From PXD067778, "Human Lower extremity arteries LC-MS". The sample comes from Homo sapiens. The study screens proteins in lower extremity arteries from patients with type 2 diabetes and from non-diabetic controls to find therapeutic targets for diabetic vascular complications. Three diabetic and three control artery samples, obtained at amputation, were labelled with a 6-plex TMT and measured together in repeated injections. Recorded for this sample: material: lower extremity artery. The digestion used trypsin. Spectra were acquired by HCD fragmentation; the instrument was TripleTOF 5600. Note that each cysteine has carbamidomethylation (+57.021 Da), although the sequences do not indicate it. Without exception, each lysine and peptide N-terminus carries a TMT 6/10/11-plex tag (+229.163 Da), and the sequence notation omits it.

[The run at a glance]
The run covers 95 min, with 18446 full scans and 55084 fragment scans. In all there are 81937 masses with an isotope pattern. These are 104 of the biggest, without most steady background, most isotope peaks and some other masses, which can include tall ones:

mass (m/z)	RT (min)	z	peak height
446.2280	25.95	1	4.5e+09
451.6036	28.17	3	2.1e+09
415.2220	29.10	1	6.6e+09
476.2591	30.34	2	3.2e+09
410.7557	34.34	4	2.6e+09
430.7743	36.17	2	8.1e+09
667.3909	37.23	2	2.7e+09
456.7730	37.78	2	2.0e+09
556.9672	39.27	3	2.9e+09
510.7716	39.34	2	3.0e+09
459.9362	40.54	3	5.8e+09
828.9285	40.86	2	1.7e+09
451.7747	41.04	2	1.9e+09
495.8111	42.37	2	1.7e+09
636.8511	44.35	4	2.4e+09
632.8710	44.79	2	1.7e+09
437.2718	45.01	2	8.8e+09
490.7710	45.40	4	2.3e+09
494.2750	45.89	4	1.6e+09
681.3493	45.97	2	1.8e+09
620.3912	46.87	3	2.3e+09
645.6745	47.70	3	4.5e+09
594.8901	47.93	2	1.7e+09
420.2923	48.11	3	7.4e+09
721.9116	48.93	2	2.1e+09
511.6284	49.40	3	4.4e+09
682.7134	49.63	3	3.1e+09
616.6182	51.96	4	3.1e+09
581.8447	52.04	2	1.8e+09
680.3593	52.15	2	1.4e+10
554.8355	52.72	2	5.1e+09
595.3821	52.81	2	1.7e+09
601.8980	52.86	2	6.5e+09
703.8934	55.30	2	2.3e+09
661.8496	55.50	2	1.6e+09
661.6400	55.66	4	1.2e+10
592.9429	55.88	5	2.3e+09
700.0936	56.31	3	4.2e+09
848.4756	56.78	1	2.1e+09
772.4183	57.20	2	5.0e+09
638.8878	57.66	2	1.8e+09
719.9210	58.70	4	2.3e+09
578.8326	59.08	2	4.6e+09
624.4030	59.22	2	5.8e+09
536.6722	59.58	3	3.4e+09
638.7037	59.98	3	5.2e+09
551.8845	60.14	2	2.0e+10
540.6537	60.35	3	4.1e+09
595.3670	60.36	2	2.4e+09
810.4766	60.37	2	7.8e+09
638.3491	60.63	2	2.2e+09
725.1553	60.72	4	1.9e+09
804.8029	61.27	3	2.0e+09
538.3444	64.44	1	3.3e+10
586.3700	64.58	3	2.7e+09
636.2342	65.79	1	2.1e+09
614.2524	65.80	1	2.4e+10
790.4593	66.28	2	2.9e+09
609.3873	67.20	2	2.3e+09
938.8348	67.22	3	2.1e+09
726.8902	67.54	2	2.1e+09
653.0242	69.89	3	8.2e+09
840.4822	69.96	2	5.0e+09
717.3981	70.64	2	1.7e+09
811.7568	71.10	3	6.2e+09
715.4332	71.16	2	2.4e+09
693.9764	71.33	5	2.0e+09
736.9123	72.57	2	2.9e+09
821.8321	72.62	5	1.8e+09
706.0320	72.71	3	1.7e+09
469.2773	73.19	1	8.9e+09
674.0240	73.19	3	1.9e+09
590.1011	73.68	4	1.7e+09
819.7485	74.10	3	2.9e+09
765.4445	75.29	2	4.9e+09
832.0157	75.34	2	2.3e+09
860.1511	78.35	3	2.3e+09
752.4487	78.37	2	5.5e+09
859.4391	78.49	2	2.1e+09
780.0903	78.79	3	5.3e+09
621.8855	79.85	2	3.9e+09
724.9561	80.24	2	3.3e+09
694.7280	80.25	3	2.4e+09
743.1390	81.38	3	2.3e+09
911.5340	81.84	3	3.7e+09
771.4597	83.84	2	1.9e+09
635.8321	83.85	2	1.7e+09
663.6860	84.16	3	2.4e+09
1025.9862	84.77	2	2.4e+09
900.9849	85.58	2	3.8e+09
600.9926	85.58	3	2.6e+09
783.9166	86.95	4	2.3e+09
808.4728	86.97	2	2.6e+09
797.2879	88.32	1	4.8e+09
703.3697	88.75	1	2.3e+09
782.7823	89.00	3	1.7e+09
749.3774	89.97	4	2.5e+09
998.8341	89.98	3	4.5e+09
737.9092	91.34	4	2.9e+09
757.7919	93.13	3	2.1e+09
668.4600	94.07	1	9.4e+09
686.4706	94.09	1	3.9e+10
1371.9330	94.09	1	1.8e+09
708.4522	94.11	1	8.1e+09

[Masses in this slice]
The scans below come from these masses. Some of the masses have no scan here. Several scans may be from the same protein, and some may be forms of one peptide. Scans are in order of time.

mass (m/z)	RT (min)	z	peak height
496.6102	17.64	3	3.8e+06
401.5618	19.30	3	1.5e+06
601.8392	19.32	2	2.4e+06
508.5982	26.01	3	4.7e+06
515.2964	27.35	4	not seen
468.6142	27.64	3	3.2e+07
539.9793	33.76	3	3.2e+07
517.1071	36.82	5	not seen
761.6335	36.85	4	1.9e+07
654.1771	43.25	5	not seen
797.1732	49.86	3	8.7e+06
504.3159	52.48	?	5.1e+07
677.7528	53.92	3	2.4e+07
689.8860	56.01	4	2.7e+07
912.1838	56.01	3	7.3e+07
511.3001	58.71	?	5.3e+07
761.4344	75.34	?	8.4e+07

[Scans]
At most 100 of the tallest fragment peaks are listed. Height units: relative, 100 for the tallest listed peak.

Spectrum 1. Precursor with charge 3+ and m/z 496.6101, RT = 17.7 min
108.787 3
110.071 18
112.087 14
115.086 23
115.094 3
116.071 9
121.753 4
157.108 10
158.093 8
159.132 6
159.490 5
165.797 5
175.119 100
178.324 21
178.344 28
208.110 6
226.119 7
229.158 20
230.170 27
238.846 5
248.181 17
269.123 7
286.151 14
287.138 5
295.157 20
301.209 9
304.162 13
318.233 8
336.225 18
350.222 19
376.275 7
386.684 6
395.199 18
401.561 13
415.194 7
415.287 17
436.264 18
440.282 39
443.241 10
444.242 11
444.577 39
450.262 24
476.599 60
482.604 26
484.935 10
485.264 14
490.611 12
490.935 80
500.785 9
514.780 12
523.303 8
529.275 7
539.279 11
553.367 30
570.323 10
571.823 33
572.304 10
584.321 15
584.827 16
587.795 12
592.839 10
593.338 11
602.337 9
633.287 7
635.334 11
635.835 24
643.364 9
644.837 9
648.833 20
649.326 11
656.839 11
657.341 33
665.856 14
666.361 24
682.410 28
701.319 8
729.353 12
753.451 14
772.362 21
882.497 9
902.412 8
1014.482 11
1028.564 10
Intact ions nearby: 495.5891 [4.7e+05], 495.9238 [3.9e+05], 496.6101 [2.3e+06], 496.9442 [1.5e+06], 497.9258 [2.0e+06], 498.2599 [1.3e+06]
Assignment: ARLEAEERER
How sure: 99%
Other contenders: none
Annotation:
175.119 → y1+
304.162 → y2+
295.157 → y4++
395.199 → y6++
301.209 → b1+
229.158 → b2++
350.222 → b4++
450.262 → b6++
1028.564 → b7+
514.780 → b7++
592.839 → b8++
157.108 → y1-H2O+
158.093 → y1-NH3+
286.151 → y2-H2O+
287.138 → y2-NH3+
443.241 → y3-NH3+
701.319 → y5-NH3+
772.362 → y6-NH3+
386.684 → y6-NH3++
1014.482 → y8-NH3+
440.282 → b2-NH3+
553.367 → b3-NH3+
682.410 → b4-NH3+
753.451 → b5-NH3+
882.497 → b6-NH3+
584.321 → b8-NH3++
648.833 → b9-NH3++
490.611 → prec-H2O+++
490.935 → prec-NH3+++
415.194 → int. EER
112.087 → immonium R-NH3
230.170 → tag ion
584.827 → b8-NH3++ isotope
593.338 → b8++ isotope

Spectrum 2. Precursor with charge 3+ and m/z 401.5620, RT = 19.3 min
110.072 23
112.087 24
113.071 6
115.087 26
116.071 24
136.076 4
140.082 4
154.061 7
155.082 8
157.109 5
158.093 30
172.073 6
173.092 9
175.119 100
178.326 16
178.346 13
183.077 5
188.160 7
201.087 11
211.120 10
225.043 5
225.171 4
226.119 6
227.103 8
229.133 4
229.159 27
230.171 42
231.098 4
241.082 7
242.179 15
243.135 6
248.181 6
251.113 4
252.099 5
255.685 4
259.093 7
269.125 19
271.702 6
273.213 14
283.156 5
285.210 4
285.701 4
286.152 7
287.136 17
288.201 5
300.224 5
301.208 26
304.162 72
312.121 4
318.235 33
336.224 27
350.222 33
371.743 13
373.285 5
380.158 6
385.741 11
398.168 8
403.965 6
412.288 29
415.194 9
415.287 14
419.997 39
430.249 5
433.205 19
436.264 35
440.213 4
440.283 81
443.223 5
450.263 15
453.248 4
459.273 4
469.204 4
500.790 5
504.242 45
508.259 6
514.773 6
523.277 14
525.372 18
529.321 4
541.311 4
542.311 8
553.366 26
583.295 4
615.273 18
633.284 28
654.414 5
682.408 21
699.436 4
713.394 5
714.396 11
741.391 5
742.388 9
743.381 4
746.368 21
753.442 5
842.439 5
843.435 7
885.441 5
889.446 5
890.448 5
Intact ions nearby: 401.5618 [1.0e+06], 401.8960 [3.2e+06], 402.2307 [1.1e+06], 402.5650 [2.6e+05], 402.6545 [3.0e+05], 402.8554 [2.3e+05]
Against scan 1, the neutral mass is about 285.14 Da lighter. Shared peaks include that scan's b1+, b2++, b4++, b6++, y1+ and y2+.
Assignment: ARLEAEER
How sure: 99%
Other contenders: none
Annotation:
175.119 → y1+
304.162 → y2+
433.205 → y3+
504.242 → y4+
633.284 → y5+
746.368 → y6+
301.208 → b1+
229.159 → b2++
285.701 → b3++
699.436 → b4+
350.222 → b4++
385.741 → b5++
450.263 → b6++
157.109 → y1-H2O+
158.093 → y1-NH3+
286.152 → y2-H2O+
287.136 → y2-NH3+
415.194 → y3-H2O+
615.273 → y5-H2O+
885.441 → y7-NH3+
443.223 → y7-NH3++
440.283 → b2-NH3+
553.366 → b3-NH3+
682.408 → b4-NH3+
753.442 → b5-NH3+
273.213 → a1+
173.092 → int. EA-CO
183.077 → int. EA-H2O
201.087 → int. EA
231.098 → int. EE-CO
241.082 → int. EE-H2O
243.135 → int. LE
259.093 → int. EE
112.087 → immonium R-NH3
230.171 → tag ion

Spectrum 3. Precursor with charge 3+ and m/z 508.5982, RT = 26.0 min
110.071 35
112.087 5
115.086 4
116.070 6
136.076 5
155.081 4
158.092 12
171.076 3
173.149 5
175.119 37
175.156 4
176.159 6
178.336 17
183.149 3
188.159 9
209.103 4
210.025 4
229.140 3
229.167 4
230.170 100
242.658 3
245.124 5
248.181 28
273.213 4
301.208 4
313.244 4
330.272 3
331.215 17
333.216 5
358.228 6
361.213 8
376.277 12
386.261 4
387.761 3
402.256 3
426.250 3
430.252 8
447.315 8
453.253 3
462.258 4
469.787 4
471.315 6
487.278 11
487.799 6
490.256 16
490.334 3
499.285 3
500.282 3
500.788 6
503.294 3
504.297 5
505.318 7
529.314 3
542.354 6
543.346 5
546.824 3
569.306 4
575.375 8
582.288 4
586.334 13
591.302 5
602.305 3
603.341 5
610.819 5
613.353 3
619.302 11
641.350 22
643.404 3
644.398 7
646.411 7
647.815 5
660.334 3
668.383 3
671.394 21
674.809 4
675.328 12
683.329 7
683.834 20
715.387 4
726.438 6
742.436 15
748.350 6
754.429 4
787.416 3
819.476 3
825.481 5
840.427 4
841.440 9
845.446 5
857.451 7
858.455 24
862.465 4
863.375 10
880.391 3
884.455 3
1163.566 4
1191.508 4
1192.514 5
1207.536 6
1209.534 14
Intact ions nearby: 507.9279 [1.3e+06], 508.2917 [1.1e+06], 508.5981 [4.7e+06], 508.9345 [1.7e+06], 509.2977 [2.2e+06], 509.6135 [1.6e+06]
Assignment: MEEEDKER
How sure: 99%
Other contenders: none
Annotation:
175.119 → y1+
331.215 → y3++
453.253 → y5++
1163.566 → y7+
582.288 → y7++
361.213 → b1+
490.256 → b2+
619.302 → b3+
748.350 → b4+
863.375 → b5+
610.819 → b6++
675.328 → b7++
158.092 → y1-NH3+
643.404 → y3-H2O+
644.398 → y3-NH3+
602.305 → b6-NH3++
333.216 → a1+
462.258 → a2+
591.302 → a3+
112.087 → immonium R-NH3
230.170 → tag ion

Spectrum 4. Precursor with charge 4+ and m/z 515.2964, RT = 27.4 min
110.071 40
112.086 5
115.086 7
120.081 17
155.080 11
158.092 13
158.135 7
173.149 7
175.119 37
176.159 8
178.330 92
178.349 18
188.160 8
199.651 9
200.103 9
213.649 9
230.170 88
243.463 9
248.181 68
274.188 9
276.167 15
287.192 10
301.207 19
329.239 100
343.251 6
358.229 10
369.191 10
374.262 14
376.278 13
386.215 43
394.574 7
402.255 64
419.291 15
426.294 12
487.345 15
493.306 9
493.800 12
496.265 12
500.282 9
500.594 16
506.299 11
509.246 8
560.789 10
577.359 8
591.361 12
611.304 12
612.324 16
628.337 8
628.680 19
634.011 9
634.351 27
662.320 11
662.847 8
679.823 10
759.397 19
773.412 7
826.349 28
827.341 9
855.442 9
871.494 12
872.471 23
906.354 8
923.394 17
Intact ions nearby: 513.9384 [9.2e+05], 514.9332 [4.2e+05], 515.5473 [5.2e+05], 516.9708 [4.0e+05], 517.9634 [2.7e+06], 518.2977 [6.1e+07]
Assignment: LKHTENTFSRPGGR
How sure: 99%
Other contenders: none
Annotation:
175.119 → y1+
386.215 → y4+
496.265 → y9++
560.789 → y10++
611.304 → y11++
679.823 → y12++
343.251 → b1+
419.291 → b3++
591.361 → b6++
394.574 → b6+++
506.299 → b9+++
628.680 → b13+++
158.092 → y1-NH3+
369.191 → y4-NH3+
612.324 → y6-NH3+
759.397 → y7-NH3+
110.071 → immonium H
112.086 → immonium R-NH3
120.081 → immonium F
230.170 → tag ion

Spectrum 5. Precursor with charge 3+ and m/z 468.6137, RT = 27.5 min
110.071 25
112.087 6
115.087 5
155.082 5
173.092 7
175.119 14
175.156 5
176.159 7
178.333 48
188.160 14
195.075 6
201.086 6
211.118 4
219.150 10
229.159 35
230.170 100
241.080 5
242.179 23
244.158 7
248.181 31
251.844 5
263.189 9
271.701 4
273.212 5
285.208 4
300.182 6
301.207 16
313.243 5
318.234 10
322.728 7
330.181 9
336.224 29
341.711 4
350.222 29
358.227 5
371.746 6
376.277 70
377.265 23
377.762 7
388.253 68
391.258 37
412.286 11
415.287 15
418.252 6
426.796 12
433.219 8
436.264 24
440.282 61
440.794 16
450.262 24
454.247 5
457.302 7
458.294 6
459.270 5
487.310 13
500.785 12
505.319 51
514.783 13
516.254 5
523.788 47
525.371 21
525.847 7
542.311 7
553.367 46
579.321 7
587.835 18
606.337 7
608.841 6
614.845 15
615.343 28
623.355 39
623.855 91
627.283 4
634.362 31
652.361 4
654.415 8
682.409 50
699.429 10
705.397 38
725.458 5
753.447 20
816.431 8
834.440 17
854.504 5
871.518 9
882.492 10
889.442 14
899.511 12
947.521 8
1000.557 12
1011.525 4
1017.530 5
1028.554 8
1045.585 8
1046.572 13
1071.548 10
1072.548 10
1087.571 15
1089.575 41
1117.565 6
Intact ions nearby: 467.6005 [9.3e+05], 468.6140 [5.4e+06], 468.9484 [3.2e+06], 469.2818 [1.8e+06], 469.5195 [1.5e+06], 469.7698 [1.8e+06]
Assignment: ARIEAEEK
How sure: 99%
Other contenders: none
Annotation:
376.277 → y1+
505.319 → y2+
634.362 → y3+
705.397 → y4+
834.440 → y5+
947.521 → y6+
301.207 → b1+
457.302 → b2+
229.159 → b2++
699.429 → b4+
350.222 → b4++
899.511 → b6+
450.262 → b6++
1028.554 → b7+
514.783 → b7++
487.310 → y2-H2O+
244.158 → y2-H2O++
816.431 → y5-H2O+
440.282 → b2-NH3+
553.367 → b3-NH3+
682.409 → b4-NH3+
341.711 → b4-NH3++
753.447 → b5-NH3+
882.492 → b6-NH3+
1011.525 → b7-NH3+
273.212 → a1+
871.518 → a6+
1000.557 → a7+
112.087 → immonium R-NH3
230.170 → tag ion

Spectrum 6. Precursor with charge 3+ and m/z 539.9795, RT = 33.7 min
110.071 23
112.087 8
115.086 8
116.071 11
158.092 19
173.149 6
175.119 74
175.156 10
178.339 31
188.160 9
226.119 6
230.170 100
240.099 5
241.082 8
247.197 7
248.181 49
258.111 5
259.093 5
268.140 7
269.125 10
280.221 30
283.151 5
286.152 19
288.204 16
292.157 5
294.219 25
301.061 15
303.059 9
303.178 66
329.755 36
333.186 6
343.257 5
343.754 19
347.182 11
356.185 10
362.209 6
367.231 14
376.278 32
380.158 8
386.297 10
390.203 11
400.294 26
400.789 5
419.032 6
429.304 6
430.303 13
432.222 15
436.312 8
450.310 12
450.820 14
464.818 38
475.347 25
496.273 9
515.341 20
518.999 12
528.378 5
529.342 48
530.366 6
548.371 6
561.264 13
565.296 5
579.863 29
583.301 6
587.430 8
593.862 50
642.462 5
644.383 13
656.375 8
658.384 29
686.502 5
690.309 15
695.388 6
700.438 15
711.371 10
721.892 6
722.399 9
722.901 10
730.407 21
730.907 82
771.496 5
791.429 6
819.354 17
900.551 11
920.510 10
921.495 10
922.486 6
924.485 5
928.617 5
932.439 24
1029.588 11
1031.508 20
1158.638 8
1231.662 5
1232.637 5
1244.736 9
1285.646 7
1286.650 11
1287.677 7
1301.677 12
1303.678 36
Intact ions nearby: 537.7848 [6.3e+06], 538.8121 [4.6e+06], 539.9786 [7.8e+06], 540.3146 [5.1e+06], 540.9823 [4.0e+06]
Assignment: KVLEEEEQR
How sure: 99%
Other contenders: none
Annotation:
175.119 → y1+
303.178 → y2+
432.222 → y3+
561.264 → y4+
690.309 → y5+
819.354 → y6+
932.439 → y7+
1031.508 → y8+
587.430 → b1+
294.219 → b1++
686.502 → b2+
343.754 → b2++
400.294 → b3++
928.617 → b4+
464.818 → b4++
529.342 → b5++
593.862 → b6++
658.384 → b7++
158.092 → y1-NH3+
286.152 → y2-NH3+
112.087 → immonium R-NH3
230.170 → tag ion

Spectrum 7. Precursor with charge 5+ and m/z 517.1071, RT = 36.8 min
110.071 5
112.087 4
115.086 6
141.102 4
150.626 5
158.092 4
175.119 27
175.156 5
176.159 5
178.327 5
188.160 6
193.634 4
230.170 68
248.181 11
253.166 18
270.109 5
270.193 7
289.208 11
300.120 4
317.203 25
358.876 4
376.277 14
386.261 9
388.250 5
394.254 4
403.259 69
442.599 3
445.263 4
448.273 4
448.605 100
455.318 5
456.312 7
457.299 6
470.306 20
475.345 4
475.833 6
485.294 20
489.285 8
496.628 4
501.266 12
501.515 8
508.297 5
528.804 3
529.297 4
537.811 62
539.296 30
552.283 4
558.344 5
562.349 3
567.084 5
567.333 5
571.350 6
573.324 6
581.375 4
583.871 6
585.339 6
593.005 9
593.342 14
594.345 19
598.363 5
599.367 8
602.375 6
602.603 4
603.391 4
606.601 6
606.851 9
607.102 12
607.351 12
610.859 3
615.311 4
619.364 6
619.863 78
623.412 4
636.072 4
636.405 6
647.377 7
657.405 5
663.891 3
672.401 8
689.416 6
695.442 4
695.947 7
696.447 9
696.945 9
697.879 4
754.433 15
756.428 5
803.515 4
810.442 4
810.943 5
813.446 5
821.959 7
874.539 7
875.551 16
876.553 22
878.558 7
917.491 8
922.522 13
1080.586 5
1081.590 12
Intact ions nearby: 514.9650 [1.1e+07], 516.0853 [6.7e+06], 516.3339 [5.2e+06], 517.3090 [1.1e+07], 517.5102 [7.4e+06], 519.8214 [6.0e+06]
Assignment: SPAPKPSDLRPGDVSSKR
How sure: 99%
Other contenders: none
Annotation:
175.119 → y1+
403.259 → y5++
489.285 → y7++
537.811 → y8++
358.876 → y8+++
672.401 → y10++
448.605 → y10+++
821.959 → y13++
317.203 → b1+
485.294 → b3+
470.306 → b5++
562.349 → b7++
619.863 → b8++
593.005 → b13+++
158.092 → y1-NH3+
689.416 → y4-NH3+
394.254 → y5-H2O++
528.804 → y8-H2O++
529.297 → y8-NH3++
606.851 → y9-H2O++
607.351 → y9-NH3++
663.891 → y10-NH3++
813.446 → y13-NH3++
610.859 → b8-H2O++
289.208 → a1+
386.261 → a2+
457.299 → a3+
270.109 → int. PGD
270.193 → int. LR
300.120 → int. PSD
455.318 → int. PK
623.412 → int. PAPK
754.433 → int. PKPSD
112.087 → immonium R-NH3
230.170 → tag ion
593.342 → b13+++ isotope

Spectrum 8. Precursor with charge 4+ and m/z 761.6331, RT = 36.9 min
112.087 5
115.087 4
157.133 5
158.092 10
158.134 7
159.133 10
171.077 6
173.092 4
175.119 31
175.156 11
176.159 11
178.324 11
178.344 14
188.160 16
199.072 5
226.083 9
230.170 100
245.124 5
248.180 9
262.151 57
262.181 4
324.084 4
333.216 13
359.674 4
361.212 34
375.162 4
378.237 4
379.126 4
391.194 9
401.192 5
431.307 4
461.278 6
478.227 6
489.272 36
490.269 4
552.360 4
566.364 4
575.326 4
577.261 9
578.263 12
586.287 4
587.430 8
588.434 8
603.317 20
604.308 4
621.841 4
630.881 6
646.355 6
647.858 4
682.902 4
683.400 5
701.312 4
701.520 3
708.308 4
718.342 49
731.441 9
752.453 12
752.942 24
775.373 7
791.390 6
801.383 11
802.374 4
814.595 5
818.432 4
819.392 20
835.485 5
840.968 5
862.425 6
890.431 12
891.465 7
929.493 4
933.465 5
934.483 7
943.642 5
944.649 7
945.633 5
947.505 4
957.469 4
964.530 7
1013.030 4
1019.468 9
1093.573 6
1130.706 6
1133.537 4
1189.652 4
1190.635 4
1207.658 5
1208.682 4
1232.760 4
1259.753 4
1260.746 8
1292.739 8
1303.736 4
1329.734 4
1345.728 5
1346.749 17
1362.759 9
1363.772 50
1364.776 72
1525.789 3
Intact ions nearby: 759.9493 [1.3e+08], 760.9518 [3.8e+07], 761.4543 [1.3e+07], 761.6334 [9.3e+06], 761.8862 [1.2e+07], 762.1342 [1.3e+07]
Assignment: MQNDTAENETTEKEEKSESR
How sure: 99%
Other contenders: none
Annotation:
175.119 → y1+
262.151 → y2+
391.194 → y3+
478.227 → y4+
835.485 → y5+
964.530 → y6+
1093.573 → y7+
840.968 → y10++
1013.030 → y13++
361.212 → b1+
489.272 → b2+
603.317 → b3+
718.342 → b4+
819.392 → b5+
890.431 → b6+
1019.468 → b7+
158.092 → y1-NH3+
245.124 → y2-NH3+
947.505 → y6-NH3+
586.287 → b3-NH3+
701.312 → b4-NH3+
801.383 → b5-H2O+
802.374 → b5-NH3+
333.216 → a1+
461.278 → a2+
575.326 → a3+
791.390 → a5+
112.087 → immonium R-NH3
230.170 → tag ion

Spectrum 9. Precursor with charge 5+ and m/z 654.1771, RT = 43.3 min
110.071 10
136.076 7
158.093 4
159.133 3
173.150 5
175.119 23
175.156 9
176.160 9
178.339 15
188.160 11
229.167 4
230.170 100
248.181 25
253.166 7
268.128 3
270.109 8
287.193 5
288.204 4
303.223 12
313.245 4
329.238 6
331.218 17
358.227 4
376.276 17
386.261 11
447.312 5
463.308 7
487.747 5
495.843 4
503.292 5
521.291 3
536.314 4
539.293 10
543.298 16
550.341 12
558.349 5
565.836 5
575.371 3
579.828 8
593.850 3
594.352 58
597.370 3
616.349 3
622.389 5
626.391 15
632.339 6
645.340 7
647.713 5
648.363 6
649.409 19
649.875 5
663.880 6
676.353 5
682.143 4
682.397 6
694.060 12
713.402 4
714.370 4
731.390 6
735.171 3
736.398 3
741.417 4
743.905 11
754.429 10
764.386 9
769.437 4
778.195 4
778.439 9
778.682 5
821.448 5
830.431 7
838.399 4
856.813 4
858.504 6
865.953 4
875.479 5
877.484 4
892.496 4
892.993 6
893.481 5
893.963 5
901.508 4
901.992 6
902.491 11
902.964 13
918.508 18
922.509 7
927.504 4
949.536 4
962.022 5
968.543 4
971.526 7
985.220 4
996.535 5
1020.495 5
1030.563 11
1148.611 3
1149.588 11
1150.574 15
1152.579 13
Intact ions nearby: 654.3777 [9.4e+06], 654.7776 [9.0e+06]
Assignment: TPDGNKSPAPKPSDLRPGDVSSK
How sure: 99%
Other contenders: none
Annotation:
376.276 → y1+
463.308 → y2+
550.341 → y3+
649.409 → y4+
821.448 → y6+
918.508 → y7+
594.352 → y9++
743.905 → y12++
647.713 → y14+++
331.218 → b1+
543.298 → b3+
714.370 → b5+
536.314 → b6++
579.828 → b7++
663.880 → b9++
694.060 → b14+++
303.223 → a1+
270.109 → int. PDG
754.429 → int. PKPSD
230.170 → tag ion

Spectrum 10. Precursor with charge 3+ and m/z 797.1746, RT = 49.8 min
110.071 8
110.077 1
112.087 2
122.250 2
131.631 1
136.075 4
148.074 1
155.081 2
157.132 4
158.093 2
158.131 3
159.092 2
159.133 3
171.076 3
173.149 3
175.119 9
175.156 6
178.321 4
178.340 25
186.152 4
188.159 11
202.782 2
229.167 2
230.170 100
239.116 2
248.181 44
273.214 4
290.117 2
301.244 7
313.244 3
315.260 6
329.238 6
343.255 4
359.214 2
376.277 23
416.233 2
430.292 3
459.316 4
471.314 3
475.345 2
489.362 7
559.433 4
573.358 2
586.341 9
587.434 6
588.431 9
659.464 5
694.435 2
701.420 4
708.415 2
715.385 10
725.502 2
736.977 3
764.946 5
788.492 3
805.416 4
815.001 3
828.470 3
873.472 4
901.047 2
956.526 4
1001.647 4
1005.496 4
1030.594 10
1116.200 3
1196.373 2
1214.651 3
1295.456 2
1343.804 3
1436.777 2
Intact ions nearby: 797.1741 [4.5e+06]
Assignment: KAQEDKLQTAVLK at M+1
How sure: 99%
Other contenders: none
Annotation:
376.277 → y1+
489.362 → y2+
588.431 → y3+
659.464 → y4+
1001.647 → y7+
587.434 → b1+
1030.594 → b5+
694.435 → b6++
815.001 → b8++
901.047 → b10++
559.433 → a1+
230.170 → tag ion

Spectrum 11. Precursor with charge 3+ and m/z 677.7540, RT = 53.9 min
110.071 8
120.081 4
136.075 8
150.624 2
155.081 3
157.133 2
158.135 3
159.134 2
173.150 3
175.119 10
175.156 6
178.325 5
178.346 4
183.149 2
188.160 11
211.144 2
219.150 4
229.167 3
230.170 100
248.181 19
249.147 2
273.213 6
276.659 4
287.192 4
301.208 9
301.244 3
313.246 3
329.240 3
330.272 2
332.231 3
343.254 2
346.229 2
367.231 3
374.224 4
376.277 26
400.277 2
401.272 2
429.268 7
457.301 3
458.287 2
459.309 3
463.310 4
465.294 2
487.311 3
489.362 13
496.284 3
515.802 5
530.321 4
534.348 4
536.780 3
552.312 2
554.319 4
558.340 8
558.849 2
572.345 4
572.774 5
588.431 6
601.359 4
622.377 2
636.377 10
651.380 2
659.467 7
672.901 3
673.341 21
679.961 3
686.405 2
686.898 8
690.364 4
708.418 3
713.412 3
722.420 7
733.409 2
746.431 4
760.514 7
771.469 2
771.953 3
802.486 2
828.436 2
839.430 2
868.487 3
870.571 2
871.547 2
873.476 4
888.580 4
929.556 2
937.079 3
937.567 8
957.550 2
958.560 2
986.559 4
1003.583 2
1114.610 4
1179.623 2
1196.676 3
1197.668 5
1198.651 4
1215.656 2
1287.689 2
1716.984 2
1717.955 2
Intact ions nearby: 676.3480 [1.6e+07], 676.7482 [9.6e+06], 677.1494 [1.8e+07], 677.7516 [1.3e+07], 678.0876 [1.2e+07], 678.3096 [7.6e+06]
Assignment: AQEDKLQTAVLK
How sure: 99%
Other contenders: none
Annotation:
376.277 → y1+
489.362 → y2+
588.431 → y3+
659.467 → y4+
760.514 → y5+
888.580 → y6+
679.961 → y8++
301.208 → b1+
429.268 → b2+
673.341 → b4+
515.802 → b5++
572.345 → b6++
636.377 → b7++
686.898 → b8++
722.420 → b9++
771.953 → b10++
870.571 → y6-H2O+
871.547 → y6-NH3+
713.412 → b9-H2O++
273.213 → a1+
401.272 → a2+
530.321 → a3+
230.170 → tag ion

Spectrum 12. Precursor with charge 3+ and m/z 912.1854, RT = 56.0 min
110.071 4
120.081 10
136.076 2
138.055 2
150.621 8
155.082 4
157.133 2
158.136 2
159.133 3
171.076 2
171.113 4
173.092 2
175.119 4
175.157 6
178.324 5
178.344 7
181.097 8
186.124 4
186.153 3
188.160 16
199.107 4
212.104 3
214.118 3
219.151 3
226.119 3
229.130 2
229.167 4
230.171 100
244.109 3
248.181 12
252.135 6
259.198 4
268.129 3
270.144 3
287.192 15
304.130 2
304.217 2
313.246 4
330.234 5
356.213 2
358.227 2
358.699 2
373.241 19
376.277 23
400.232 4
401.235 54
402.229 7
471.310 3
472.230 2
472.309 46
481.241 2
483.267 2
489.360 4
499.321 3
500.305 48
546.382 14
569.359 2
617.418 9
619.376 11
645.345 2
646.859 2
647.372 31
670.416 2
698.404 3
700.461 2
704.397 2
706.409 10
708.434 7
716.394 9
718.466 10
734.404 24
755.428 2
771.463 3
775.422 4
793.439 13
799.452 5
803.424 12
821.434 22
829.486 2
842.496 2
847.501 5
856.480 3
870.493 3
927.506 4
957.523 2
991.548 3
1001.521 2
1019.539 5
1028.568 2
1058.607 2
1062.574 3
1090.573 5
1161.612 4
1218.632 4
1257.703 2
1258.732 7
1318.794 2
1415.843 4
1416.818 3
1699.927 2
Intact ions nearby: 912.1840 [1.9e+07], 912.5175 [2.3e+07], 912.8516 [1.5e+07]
Assignment: GNVFSSPTAAGTPNKETAGLK
How sure: 99%
Other contenders: none
Annotation:
376.277 → y1+
489.360 → y2+
546.382 → y3+
617.418 → y4+
718.466 → y5+
847.501 → y6+
708.434 → y9++
287.192 → b1+
401.235 → b2+
500.305 → b3+
647.372 → b4+
734.404 → b5+
821.434 → b6+
1019.539 → b8+
1090.573 → b9+
1161.612 → b10+
1218.632 → b11+
700.461 → y5-H2O+
716.394 → b5-H2O+
803.424 → b6-H2O+
1001.521 → b8-H2O+
259.198 → a1+
373.241 → a2+
472.309 → a3+
619.376 → a4+
706.409 → a5+
793.439 → a6+
1062.574 → a9+
155.082 → int. TA-H2O
171.113 → int. GL
173.092 → int. TA
181.097 → int. PT-H2O
186.124 → int. NV-CO
199.107 → int. PT
212.104 → int. PN
214.118 → int. NV
252.135 → int. PTA-H2O
270.144 → int. PTA
569.359 → int. PNK
698.404 → int. PNKE
799.452 → int. PNKET
870.493 → int. PNKETA
120.081 → immonium F
230.171 → tag ion

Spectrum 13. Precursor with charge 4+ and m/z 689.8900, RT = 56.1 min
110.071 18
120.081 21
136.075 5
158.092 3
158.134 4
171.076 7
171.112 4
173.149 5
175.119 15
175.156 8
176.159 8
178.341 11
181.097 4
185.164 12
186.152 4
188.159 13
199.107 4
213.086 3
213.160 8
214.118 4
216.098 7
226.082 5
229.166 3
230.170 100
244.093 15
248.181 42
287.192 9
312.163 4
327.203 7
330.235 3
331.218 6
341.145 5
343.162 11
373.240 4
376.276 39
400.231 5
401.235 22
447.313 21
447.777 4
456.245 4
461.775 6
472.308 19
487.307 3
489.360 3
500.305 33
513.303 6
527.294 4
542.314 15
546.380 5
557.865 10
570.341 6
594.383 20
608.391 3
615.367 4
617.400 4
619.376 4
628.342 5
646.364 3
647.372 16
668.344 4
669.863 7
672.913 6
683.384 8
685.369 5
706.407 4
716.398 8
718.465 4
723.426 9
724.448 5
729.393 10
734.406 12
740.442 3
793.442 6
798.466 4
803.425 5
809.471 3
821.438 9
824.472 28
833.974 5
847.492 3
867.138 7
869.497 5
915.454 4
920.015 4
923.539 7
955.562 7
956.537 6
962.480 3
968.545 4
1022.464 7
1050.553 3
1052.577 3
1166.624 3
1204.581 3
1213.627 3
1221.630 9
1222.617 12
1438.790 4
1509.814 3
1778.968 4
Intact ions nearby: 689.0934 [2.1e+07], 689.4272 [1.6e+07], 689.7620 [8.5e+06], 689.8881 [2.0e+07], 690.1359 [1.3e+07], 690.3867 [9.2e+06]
Compared with scan 12, the neutral mass is about 22.00 Da heavier. Shared peaks include that scan's b3+, b4+, b5+, b6+, y1+, y2+, y3+ and y5+. Moved by the same mass: scan 12's y6+ to 869.497.
Assignment: GNVFSSPTAAGTPNKETAGLK and a sodium ion in place of a proton (+21.982 Da), position not fixed by the fragments
How sure: 90%
Other contenders: none
Annotation:
376.276 → y1+
489.360 → y2+
546.380 → y3+
718.465 → y5+
869.497 → y6+
798.466 → y11++
833.974 → y12++
920.015 → y14++
968.545 → y15++
287.192 → b1+
401.235 → b2+
500.305 → b3+
647.372 → b4+
734.406 → b5+
821.438 → b6+
716.398 → b5-H2O+
803.425 → b6-H2O+
373.240 → a2+
472.308 → a3+
619.376 → a4+
706.407 → a5+
793.442 → a6+
120.081 → immonium F
230.170 → tag ion

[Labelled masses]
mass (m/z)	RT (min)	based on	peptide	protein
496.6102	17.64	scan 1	ARLEAEERER	CALD1
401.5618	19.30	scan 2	ARLEAEER	CALD1 (or a close relative)
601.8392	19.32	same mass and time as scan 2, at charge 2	ARLEAEER	CALD1 (or a close relative)
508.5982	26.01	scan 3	MEEEDKER	CALD1
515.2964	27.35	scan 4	LKHTENTFSRPGGR	CALD1
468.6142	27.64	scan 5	ARIEAEEK	CALD1
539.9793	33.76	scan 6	KVLEEEEQR	CALD1
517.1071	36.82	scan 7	SPAPKPSDLRPGDVSSKR	CALD1
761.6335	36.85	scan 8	MQNDTAENETTEKEEKSESR	CALD1
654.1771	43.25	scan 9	TPDGNKSPAPKPSDLRPGDVSSK	CALD1
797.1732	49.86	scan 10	KAQEDKLQTAVLK at M+1	CALD1
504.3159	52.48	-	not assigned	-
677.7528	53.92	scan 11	AQEDKLQTAVLK	CALD1
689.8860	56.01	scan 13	GNVFSSPTAAGTPNKETAGLK and a sodium ion in place of a proton (+21.982 Da), position not fixed by the fragments	CALD1
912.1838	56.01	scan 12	GNVFSSPTAAGTPNKETAGLK	CALD1
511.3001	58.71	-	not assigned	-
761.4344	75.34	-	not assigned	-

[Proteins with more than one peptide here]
- Scans 1, 2, 3, 4, 5, 6, 7, 8, 9, 10, 11, 12 and 13: 12 peptides of Caldesmon (CALD1, Q05682). These scans cover residues 137-156, 257-264, 270-279, 293-300, 422-434, 503-516, 577-585, 719-739 and 753-776 of its 793 residues. 1 of the peptides could also come from a close relative.